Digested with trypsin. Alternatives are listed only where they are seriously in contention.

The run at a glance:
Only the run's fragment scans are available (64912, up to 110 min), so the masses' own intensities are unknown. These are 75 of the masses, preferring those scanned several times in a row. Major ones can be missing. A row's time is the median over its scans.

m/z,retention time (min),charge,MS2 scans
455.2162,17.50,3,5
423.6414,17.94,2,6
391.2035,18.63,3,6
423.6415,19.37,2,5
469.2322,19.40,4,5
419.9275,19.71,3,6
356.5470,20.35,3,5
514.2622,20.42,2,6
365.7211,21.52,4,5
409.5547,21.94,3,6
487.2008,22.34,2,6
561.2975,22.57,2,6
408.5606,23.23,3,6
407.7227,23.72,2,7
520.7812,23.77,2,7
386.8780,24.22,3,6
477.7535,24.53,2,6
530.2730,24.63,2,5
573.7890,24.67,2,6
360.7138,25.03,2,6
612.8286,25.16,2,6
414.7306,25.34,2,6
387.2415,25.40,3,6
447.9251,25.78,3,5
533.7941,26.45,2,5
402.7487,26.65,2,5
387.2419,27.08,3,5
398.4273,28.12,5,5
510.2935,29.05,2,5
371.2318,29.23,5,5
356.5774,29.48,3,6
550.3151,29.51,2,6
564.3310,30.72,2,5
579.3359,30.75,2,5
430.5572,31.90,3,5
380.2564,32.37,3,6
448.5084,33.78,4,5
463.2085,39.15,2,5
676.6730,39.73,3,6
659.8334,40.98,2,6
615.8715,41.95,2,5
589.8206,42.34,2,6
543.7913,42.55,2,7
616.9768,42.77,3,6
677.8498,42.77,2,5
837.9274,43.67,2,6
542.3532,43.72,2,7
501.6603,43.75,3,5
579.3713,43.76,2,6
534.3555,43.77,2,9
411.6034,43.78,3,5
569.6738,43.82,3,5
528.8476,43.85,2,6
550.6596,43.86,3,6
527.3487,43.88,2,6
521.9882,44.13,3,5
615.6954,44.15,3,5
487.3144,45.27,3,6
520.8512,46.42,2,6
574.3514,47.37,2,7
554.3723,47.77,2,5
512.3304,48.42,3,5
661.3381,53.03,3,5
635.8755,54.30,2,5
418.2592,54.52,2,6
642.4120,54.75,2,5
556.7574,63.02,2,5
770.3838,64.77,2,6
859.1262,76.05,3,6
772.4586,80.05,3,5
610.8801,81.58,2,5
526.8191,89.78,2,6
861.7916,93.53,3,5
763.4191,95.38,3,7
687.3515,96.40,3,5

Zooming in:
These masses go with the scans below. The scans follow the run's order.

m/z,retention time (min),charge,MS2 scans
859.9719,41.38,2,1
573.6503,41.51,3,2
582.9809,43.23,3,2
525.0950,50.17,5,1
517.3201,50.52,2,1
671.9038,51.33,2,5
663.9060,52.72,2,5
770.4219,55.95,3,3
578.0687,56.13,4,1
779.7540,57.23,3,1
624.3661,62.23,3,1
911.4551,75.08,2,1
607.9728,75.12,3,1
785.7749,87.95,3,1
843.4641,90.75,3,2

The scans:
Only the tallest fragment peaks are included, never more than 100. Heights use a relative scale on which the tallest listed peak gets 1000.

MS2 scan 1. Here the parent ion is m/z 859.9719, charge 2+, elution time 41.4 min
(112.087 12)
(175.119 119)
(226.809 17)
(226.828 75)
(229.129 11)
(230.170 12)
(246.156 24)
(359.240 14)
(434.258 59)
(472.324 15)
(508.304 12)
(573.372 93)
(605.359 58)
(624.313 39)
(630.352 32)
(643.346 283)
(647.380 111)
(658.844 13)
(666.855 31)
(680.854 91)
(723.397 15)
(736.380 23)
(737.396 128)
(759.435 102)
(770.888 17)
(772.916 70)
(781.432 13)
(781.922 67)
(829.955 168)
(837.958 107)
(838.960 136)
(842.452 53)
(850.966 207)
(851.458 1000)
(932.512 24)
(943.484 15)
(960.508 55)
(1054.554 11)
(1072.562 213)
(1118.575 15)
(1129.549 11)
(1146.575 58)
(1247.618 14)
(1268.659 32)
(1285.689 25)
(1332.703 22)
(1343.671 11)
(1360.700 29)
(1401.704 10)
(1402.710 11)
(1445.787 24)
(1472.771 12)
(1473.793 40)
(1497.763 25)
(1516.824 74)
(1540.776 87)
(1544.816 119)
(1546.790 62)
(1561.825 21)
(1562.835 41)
Interpreted peaks: imm. R-NH3 112.09, y1 175.12, y2-NH3 229.13, y2 246.16, y3 359.24, b1 434.26, y4 472.32, y5 573.37, b9++ 624.31, b3-NH3 630.35, y12++ 643.35, b3 647.38, b10++ 680.85, b11++ 737.40, y7 759.44, b12++ 772.92, precursor-H2O++ 850.97, precursor-NH3++ 851.46, a6 932.51, b6-NH3 943.48, b6 960.51, y10-H2O 1054.55, y10 1072.56, a8 1118.58, b8-NH3 1129.55, b8 1146.58, b9 1247.62, y12-NH3 1268.66, y12 1285.69, a10 1332.70, b10-NH3 1343.67, b10 1360.70, a11 1445.79, b11 1473.79, a12 1516.82, b12 1544.82
Top hit: (+304.21)-EGRPSEGETLIAR
Match confidence: 0.99

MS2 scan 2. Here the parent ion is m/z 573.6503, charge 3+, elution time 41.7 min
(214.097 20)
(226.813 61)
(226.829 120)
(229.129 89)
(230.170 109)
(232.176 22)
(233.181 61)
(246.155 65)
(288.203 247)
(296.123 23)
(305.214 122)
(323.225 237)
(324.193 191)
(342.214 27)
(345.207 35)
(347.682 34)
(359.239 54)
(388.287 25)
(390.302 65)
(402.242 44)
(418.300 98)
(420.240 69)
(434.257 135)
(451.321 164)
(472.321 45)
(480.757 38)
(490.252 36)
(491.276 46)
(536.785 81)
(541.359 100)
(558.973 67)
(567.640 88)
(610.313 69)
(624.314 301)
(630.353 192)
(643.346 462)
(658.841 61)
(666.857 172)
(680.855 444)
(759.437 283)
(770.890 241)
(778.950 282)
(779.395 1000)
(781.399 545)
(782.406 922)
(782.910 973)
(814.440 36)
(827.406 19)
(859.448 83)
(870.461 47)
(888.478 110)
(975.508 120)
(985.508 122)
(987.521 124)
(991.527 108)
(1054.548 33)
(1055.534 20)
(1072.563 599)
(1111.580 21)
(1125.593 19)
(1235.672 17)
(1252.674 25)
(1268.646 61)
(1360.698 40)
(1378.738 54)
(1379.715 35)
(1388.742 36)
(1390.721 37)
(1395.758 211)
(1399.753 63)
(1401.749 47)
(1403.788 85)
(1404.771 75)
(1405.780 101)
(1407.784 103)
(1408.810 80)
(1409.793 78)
The same neutral mass as scan 1, at another charge and at about the same time. Recurring here: scan 1's b10, b10++, y2, y3, y4, y7, y10 and y12++.
Interpreted peaks: y2-NH3 229.13, y2 246.16, intact tag 305.21, b3++ 324.19, y3-NH3 342.21, y3 359.24, b1 434.26, y4 472.32, b6++ 480.76, b2 491.28, y10++ 536.79, precursor-H2O+++ 567.64, b9++ 624.31, b3-NH3 630.35, y12++ 643.35, b10++ 680.86, y7 759.44, b5-NH3 814.44, y8-H2O 870.46, y8 888.48, y9 975.51, y10-H2O 1054.55, y10-NH3 1055.53, y10 1072.56, y12-NH3 1268.65, b10 1360.70
Top hit: (+304.21)-EGRPSEGETLIAR
Match confidence: 0.99

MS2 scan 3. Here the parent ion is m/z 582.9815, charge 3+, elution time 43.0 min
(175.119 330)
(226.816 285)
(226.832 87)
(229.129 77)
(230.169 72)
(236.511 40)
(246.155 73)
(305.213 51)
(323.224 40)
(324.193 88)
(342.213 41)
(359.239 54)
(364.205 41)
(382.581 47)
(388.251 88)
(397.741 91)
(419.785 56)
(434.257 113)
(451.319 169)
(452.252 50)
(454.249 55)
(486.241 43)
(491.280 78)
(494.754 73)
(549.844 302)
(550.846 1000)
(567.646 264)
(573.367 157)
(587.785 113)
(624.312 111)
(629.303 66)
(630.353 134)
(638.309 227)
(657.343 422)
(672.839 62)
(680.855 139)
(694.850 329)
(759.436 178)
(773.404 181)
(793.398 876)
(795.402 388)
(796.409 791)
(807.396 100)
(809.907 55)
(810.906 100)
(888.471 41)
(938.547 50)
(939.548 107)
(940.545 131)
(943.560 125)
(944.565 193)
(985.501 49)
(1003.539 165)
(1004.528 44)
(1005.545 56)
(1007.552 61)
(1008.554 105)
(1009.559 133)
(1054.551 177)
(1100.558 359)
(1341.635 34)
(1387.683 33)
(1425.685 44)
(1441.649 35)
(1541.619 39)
Against scan 1, the neutral mass is about 27.99 Da heavier. Shared peaks include that scan's b1, y1, y2, y3, y5 and y7. Moved by the same mass, divided by the ion's charge: scan 1's b9++ to 638.31, b10++ to 694.85, y10 to 1100.56, y12++ to 657.34.
Interpreted peaks: y1 175.12, y2-NH3 229.13, y2 246.16, intact tag 305.21, b3++ 324.19, y3-NH3 342.21, y3 359.24, b4-NH3++ 364.21, b1 434.26, b6-NH3++ 486.24, b2 491.28, b6++ 494.75, y5 573.37, b8++ 587.79, b9-H2O++ 629.30, b3-NH3 630.35, b9++ 638.31, y12++ 657.34, b10++ 694.85, y7 759.44, y8 888.47, y9-H2O 985.50, y10 1100.56
Top hit: (+304.21)-EGRPS(+27.99)EGETLIAR
Match confidence: 0.90

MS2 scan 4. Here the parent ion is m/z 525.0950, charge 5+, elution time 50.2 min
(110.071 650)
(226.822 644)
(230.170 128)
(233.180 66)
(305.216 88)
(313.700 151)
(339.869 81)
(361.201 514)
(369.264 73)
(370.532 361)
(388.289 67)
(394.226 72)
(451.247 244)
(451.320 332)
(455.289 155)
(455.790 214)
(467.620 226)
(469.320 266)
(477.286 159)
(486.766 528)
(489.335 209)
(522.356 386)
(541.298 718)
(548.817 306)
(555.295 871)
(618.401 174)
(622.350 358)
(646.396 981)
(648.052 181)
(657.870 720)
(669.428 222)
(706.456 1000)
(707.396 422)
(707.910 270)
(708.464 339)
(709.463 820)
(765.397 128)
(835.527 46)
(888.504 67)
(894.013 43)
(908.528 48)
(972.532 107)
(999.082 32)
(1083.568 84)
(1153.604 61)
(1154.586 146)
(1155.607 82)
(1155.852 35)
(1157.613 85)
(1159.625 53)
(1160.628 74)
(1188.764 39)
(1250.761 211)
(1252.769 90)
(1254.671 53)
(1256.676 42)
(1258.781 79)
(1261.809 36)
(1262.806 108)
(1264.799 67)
Interpreted peaks: imm. H 110.07, y3+++ 226.82, intact tag 305.22, b3++ 313.70, b8+++ 370.53, b6++ 451.25, b7++ 486.77, b2 489.34, y7++ 548.82, b8++ 555.30, y8++ 622.35, y9++ 657.87, b7-CH4SO 908.53, b7 972.53
Top hit: (+304.21)-LAHAM(+15.99)GAHVVAFTTSEAK(+304.21)R
Match confidence: 0.99

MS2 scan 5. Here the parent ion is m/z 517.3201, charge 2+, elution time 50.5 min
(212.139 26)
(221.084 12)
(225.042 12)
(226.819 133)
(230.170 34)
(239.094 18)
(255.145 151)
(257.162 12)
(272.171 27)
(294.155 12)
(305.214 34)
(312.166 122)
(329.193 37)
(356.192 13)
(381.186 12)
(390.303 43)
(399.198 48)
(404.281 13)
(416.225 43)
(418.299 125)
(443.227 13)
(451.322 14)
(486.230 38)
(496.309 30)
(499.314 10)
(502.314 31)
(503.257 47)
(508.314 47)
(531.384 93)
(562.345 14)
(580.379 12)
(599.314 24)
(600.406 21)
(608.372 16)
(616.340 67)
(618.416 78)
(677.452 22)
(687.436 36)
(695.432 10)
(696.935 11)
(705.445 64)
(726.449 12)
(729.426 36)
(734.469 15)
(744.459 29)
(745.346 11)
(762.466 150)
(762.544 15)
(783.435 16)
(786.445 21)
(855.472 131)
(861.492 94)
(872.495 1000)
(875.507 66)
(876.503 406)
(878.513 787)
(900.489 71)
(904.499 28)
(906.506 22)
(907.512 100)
Interpreted peaks: y2-NH3 255.15, y2 272.17, intact tag 305.21, y3-NH3 312.17, y3 329.19, a1 390.30, y4-NH3 399.20, y4 416.23, b1 418.30, y5-NH3 486.23, y5 503.26, precursor-H2O++ 508.31, b2 531.38, y6-NH3 599.31, b3-H2O 600.41, y6 616.34, b3 618.42, a4 677.45, b4-H2O 687.44, b4 705.45, a5 734.47, b5-H2O 744.46, b5 762.47
Top hit: (+304.21)-LLSSGPR
Match confidence: 0.99

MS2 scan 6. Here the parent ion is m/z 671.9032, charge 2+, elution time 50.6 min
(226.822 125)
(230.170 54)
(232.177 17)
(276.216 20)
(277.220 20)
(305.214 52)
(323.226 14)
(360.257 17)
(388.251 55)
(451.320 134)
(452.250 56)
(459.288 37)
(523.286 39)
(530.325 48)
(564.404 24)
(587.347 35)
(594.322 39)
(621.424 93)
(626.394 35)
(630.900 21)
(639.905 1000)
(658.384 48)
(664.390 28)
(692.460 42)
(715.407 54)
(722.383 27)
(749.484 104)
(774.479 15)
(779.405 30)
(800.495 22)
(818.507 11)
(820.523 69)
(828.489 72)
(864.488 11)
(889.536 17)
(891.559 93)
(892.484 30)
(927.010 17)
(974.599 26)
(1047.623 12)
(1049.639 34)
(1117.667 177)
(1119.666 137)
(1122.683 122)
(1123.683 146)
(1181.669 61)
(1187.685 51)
Interpreted peaks: intact tag 305.21, y1 451.32, b1 452.25, b2-CH4SO 459.29, b2 523.29, b3-CH4SO 530.33, y2 564.40, b4-CH4SO 587.35, b3 594.32, y3 621.42, precursor-CH4SO++ 639.91, b5-CH4SO 658.38, y4 692.46, b6-CH4SO 715.41, b5 722.38, y5 749.48, b6 779.41, y6 820.52, b7-CH4SO 828.49, a7 864.49, y7 891.56, b7 892.48
Top hit: (+304.21)-M(+15.99)AAGAGIK(+304.21)
Match confidence: 0.99

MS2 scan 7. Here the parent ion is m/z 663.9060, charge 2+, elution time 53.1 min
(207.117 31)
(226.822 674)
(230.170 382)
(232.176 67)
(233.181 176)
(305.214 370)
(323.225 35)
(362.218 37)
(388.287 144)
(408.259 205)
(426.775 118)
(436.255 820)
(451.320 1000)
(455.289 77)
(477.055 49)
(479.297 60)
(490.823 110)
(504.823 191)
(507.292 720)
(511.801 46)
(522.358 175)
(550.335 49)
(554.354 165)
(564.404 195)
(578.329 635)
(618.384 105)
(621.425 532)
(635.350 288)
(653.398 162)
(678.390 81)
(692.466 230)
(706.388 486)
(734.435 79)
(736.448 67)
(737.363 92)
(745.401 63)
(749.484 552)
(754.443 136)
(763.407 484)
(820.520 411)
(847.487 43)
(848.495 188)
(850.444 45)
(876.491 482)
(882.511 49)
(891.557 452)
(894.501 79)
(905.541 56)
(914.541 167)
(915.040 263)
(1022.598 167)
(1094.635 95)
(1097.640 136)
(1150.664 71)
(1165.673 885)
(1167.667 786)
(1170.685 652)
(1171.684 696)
Relative to scan 6, the neutral mass is about 15.99 Da lighter. Recurring here: that scan's y1, y2, y3, y4, y5, y6 and y7. Moved by the same mass: scan 6's b1 to 436.26, b2 to 507.29, b3 to 578.33, b5 to 706.39, b6 to 763.41.
Interpreted peaks: intact tag 305.21, a1 408.26, b1 436.26, y1 451.32, a2 479.30, b2 507.29, a3 550.34, y2 564.40, b3 578.33, y3 621.43, b4 635.35, a5 678.39, y4 692.47, b5 706.39, b6-H2O 745.40, y5 749.48, b6 763.41, y6 820.52, a7 848.50, b7 876.49, y7 891.56
Top hit: (+304.21)-MAAGAGIK(+304.21)
Match confidence: 0.99

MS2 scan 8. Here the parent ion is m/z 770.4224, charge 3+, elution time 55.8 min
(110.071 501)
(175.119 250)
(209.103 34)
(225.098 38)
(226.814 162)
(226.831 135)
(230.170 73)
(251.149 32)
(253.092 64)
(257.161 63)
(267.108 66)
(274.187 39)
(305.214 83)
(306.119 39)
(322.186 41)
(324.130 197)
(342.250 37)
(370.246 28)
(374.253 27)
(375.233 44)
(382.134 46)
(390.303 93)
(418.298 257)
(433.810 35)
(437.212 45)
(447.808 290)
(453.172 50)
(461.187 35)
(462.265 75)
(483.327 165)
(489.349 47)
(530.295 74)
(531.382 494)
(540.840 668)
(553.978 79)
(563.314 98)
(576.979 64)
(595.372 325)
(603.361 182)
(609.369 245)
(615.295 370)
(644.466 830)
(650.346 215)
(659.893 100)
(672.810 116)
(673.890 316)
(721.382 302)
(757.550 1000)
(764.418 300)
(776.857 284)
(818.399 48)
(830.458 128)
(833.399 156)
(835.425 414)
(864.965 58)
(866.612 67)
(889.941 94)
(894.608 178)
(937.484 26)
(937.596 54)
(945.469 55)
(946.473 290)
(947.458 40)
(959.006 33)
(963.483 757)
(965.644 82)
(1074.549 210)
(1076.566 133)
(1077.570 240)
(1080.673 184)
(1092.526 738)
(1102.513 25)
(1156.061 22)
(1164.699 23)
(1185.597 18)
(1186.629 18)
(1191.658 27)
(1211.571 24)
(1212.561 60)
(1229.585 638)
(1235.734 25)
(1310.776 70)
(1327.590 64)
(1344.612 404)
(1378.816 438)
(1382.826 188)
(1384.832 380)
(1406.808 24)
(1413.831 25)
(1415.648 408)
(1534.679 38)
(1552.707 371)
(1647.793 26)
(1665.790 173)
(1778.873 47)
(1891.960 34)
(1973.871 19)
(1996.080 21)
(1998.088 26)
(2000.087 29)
Interpreted peaks: imm. H 110.07, y1 175.12, internal HA 209.10, internal DH-CO 225.10, internal LH 251.15, internal DH 253.09, y2-NH3 257.16, internal HE 267.11, y2 274.19, intact tag 305.21, internal LHA 322.19, internal HAD 324.13, y3 375.23, internal DHE 382.13, a1 390.30, b1 418.30, internal LHAD 437.21, b5++ 447.81, internal ADHE 453.17, internal HADH 461.19, y4 462.27, b6++ 483.33, b2 531.38, b7++ 540.84, y5 563.31, b8++ 609.37, y11++ 615.30, b3 644.47, y6 650.35, y12++ 672.81, b9++ 673.89, y7 721.38, b4 757.55, precursor-H2O+++ 764.42, y14++ 776.86, y8-NH3 818.40, b12++ 830.46, y15++ 833.40, y8 835.43, b13-H2O++ 864.97, a5 866.61, y16++ 889.94, b5 894.61, y17-H2O++ 937.48, y9-H2O 945.47, b15-H2O++ 959.01, y9 963.48, b6 965.64, b7 1080.67, y10 1092.53, y11-H2O 1211.57, y11-NH3 1212.56, y11 1229.59, y12-NH3 1327.59, y12 1344.61, y13 1415.65, y14 1552.71, y15-H2O 1647.79, y15 1665.79, y16 1778.87, y17 1891.96
Top hit: (+304.21)-ILILHADHEQNASTSTVR
Match confidence: 0.99

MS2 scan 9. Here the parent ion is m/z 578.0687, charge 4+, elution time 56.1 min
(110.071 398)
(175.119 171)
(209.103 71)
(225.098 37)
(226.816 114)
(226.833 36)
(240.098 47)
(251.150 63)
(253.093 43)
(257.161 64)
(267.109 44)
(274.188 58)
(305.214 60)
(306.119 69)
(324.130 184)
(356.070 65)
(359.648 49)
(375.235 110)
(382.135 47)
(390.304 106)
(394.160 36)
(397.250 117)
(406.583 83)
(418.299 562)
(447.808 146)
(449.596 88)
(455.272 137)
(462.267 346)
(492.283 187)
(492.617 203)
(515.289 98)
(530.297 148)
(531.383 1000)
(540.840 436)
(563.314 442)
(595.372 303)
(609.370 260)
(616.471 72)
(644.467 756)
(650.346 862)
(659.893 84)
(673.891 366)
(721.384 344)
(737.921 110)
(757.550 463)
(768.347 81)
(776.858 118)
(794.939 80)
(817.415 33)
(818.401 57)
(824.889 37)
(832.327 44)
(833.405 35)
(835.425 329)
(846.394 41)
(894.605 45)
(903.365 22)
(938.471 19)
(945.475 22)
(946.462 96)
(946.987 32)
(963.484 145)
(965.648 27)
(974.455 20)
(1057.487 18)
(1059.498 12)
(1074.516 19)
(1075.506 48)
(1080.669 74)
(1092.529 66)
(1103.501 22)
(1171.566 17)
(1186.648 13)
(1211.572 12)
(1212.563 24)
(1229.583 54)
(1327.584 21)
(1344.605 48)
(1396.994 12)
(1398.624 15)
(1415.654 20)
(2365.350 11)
The same neutral mass as scan 8, at another charge and at about the same time. Recurring here: that scan's y8, y9, y10, y11, y12, y13, y14++ and y15++.
Interpreted peaks: imm. H 110.07, y1 175.12, internal HA 209.10, internal DH-CO 225.10, internal LH 251.15, internal DH 253.09, y2-NH3 257.16, internal HE 267.11, y2 274.19, intact tag 305.21, internal HAD 324.13, y3 375.24, internal DHE 382.14, a1 390.30, b8+++ 406.58, b1 418.30, b5++ 447.81, b9+++ 449.60, y4 462.27, b10+++ 492.28, b10+++ isotope 492.62, b11+++ 530.30, b2 531.38, b7++ 540.84, y5 563.31, b8++ 609.37, a3 616.47, b3 644.47, y6 650.35, b9++ 673.89, y7 721.38, b10++ 737.92, b4 757.55, y14-NH3++ 768.35, y14++ 776.86, b11++ 794.94, y8-H2O 817.42, y8-NH3 818.40, y15-NH3++ 824.89, y15++ 833.41, y8 835.43, b5 894.61, y9-H2O 945.48, y9-NH3 946.46, y9 963.48, b6 965.65, y10-H2O 1074.52, y10-NH3 1075.51, b7 1080.67, y10 1092.53, y11-H2O 1211.57, y11-NH3 1212.56, y11 1229.58, y12-NH3 1327.58, y12 1344.61, y13-NH3 1398.62, y13 1415.65
Top hit: (+304.21)-ILILHADHEQNASTSTVR
Match confidence: 0.99

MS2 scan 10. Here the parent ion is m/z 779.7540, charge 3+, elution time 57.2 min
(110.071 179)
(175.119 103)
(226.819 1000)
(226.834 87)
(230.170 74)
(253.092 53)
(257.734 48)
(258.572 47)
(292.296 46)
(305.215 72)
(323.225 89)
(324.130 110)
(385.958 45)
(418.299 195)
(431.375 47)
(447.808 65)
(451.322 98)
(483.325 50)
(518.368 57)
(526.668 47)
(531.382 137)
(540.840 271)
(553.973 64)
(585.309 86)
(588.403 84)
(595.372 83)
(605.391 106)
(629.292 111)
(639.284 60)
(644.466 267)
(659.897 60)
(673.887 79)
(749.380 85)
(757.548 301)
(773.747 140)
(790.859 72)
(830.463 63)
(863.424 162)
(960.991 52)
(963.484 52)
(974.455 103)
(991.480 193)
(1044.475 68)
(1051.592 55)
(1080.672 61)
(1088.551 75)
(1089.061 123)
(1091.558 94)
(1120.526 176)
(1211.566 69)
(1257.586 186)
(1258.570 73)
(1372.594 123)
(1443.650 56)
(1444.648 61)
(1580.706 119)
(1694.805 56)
Interpreted peaks: imm. H 110.07, y1 175.12, internal DH 253.09, intact tag 305.22, internal HAD 324.13, b1 418.30, b5++ 447.81, b6++ 483.33, b2 531.38, b7++ 540.84, y11++ 629.29, b3 644.47, b9++ 673.89, y7 749.38, b4 757.55, precursor-H2O+++ 773.75, y14++ 790.86, b12++ 830.46, y8 863.42, y9-NH3 974.46, y9 991.48, b7 1080.67, y10 1120.53, y11 1257.59, y12 1372.59, y13 1443.65, y13 isotope 1444.65, y14 1580.71
Top hit: (+304.21)-ILILHADHEQNAS(+27.99)TSTVR
Match confidence: 0.25
Other candidates: (+304.21)-ILILHADHEQNASTS(+27.99)TVR, probability 0.25; (+304.21)-ILILHADHEQNAST(+27.99)STVR, probability 0.20; (+304.21)-ILILHADHEQNASTST(+27.99)VR, probability 0.15

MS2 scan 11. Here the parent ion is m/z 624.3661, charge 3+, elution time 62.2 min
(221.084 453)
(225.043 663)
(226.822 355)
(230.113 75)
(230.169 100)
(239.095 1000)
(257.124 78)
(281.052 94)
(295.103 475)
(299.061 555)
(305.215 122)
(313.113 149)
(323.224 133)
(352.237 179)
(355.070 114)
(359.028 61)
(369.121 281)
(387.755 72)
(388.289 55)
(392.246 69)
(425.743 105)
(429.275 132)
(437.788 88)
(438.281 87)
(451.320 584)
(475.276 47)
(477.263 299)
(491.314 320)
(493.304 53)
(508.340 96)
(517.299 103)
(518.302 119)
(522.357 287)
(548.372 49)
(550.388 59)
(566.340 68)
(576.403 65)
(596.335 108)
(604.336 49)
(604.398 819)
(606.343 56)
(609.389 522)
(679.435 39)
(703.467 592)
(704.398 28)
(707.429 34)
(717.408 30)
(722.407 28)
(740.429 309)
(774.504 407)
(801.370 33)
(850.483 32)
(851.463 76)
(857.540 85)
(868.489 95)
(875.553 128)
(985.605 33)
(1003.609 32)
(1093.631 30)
Interpreted peaks: internal TQ 230.11, internal QQ 257.12, intact tag 305.22, b1 392.25, y5-H2O++ 425.74, y1 451.32, b2 491.31, y2 522.36, a3 576.40, b3 604.40, y3 609.39, b4 703.47, y4 740.43, b5 774.50, y5-H2O 850.48, y5-NH3 851.46, b6-H2O 857.54, y5 868.49, b6 875.55, b7-H2O 985.61, b7 1003.61
Top hit: (+304.21)-SVIVATQQMSAK(+304.21)
Match confidence: 0.99

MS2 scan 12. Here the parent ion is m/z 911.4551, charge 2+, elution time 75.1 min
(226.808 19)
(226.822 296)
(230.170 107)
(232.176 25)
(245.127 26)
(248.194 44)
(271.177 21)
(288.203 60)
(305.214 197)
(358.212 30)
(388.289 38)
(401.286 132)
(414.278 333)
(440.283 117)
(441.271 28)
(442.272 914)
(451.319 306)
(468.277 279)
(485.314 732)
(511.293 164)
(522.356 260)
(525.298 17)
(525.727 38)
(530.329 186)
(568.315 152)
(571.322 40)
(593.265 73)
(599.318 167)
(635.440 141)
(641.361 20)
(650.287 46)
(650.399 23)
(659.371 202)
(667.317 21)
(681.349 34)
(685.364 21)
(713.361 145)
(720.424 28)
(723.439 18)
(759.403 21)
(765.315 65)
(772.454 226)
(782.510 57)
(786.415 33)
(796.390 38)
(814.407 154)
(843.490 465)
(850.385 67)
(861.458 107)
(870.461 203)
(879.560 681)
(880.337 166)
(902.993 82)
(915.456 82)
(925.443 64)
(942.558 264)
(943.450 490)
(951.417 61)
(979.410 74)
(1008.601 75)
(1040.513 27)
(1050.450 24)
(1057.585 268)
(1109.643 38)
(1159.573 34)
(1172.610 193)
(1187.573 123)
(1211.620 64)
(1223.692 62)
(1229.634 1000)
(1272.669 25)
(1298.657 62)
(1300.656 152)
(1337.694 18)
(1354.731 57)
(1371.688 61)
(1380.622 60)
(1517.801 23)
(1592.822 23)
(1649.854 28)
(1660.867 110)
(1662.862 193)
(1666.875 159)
Interpreted peaks: y2-NH3 271.18, y2 288.20, intact tag 305.21, y3 401.29, a1 414.28, b1 442.27, b7++ 525.73, y4 530.33, b2 593.27, y5-H2O 641.36, b3 650.29, y5 659.37, b4 765.32, y6 772.45, y7 843.49, b5 880.34, y8 942.56, a6 951.42, b6 979.41, b7 1050.45, y9 1057.59, y10 1172.61, y11-H2O 1211.62, y11 1229.63, y12 1380.62
Top hit: (+304.21)-HC(+47.98)GDDVALEELIR
Match confidence: 0.90

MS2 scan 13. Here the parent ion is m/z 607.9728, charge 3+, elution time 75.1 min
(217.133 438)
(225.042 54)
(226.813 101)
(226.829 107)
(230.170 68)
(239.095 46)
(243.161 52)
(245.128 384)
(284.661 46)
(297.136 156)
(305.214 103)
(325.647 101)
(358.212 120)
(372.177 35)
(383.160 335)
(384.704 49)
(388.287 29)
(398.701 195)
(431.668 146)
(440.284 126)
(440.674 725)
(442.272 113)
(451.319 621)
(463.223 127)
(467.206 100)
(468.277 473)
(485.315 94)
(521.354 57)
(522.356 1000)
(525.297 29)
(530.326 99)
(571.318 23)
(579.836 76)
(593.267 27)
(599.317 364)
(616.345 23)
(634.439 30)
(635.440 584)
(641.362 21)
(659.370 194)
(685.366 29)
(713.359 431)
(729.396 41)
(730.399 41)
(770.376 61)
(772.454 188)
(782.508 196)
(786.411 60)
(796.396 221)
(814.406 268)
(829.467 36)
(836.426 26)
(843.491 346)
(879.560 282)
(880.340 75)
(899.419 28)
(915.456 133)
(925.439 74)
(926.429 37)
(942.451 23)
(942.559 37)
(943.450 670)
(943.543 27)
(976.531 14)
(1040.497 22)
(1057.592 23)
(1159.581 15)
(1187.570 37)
The same neutral mass as scan 12, at another charge and at about the same time. Recurring here: that scan's b2, b5, y4, y5, y6, y7, y8 and y9.
Interpreted peaks: b2++ 297.14, intact tag 305.21, b3++ 325.65, internal LEE 372.18, b4++ 383.16, b5-H2O++ 431.67, b5++ 440.67, b1 442.27, y4 530.33, b2 593.27, y5-H2O 641.36, y5 659.37, y6 772.45, y7 843.49, b5 880.34, y8 942.56, y9 1057.59
Top hit: (+304.21)-HC(+47.98)GDDVALEELIR
Match confidence: 0.90

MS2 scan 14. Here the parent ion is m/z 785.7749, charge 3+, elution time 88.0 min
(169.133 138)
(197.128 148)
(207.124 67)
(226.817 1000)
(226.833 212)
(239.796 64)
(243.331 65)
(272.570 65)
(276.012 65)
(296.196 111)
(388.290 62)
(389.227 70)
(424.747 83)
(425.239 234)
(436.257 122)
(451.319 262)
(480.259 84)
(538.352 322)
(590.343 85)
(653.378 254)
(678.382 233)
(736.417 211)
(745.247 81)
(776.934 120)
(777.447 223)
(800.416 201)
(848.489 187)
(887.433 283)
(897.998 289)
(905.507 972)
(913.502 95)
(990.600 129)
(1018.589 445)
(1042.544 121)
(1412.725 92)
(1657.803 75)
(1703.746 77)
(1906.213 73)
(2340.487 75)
Interpreted peaks: internal PV-CO 169.13, internal PV 197.13, internal PVV 296.20, internal PVVE 425.24, b1 436.26, y1 451.32, y2 538.35, y3 653.38, b3 678.38, y4-CH4SO 736.42, b4 777.45, y4 800.42, b5 848.49, b6 905.51, y5 913.50, a7 990.60, b7 1018.59, y6 1042.54
Top hit: (+304.21)-MIEVAGIPVVELM(+15.99)DSK(+304.21)
Match confidence: 0.99

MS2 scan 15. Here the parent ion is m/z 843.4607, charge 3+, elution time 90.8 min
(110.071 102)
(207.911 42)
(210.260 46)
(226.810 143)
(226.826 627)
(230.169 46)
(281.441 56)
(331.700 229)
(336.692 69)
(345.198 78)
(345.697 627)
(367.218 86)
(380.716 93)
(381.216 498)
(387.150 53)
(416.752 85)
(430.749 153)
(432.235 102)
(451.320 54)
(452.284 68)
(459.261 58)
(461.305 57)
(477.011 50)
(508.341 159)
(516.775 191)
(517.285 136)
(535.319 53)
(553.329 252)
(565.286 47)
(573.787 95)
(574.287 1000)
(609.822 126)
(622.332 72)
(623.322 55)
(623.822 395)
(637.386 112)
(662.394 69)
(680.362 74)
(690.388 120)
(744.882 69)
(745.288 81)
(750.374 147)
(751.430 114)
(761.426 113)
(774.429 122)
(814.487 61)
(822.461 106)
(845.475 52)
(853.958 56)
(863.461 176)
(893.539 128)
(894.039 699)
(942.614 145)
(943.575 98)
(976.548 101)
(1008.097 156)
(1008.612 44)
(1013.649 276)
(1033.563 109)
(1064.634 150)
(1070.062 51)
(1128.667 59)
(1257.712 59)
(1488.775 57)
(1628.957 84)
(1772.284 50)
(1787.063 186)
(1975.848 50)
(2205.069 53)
Interpreted peaks: y4-H2O++ 367.22, y1 451.32, b2 461.31, y2 508.34, y3 637.39, b4 750.37, y4 751.43, y5 822.46, b5 863.46, b6 976.55, b7 1033.56
Top hit: (+304.21)-GVC(+57.02)ELLGLDALNFANEGK(+304.21)
Match confidence: 0.90
Probably co-isolated: (+304.21)-FTHAVGDDVIEVPK(+304.21)EDAPALLLFLR (4+, m/z 844.23): b2 553.33, b3 690.39, b4 761.43, y8 942.61, y9 1013.65, y11 1257.71, y13 1787.06

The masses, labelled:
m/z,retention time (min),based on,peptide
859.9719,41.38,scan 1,(+304.21)-EGRPSEGETLIAR
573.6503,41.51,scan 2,(+304.21)-EGRPSEGETLIAR
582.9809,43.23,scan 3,(+304.21)-EGRPS(+27.99)EGETLIAR
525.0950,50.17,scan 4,(+304.21)-LAHAM(+15.99)GAHVVAFTTSEAK(+304.21)R
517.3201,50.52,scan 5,(+304.21)-LLSSGPR
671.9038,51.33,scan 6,(+304.21)-M(+15.99)AAGAGIK(+304.21)
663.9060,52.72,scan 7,(+304.21)-MAAGAGIK(+304.21)
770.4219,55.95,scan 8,(+304.21)-ILILHADHEQNASTSTVR
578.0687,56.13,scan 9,(+304.21)-ILILHADHEQNASTSTVR
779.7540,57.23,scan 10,(+304.21)-ILILHADHEQNAS(+27.99)TSTVR (site uncertain)
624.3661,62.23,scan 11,(+304.21)-SVIVATQQMSAK(+304.21)
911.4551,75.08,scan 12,(+304.21)-HC(+47.98)GDDVALEELIR
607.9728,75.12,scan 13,(+304.21)-HC(+47.98)GDDVALEELIR
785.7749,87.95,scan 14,(+304.21)-MIEVAGIPVVELM(+15.99)DSK(+304.21)
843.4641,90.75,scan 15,(+304.21)-GVC(+57.02)ELLGLDALNFANEGK(+304.21)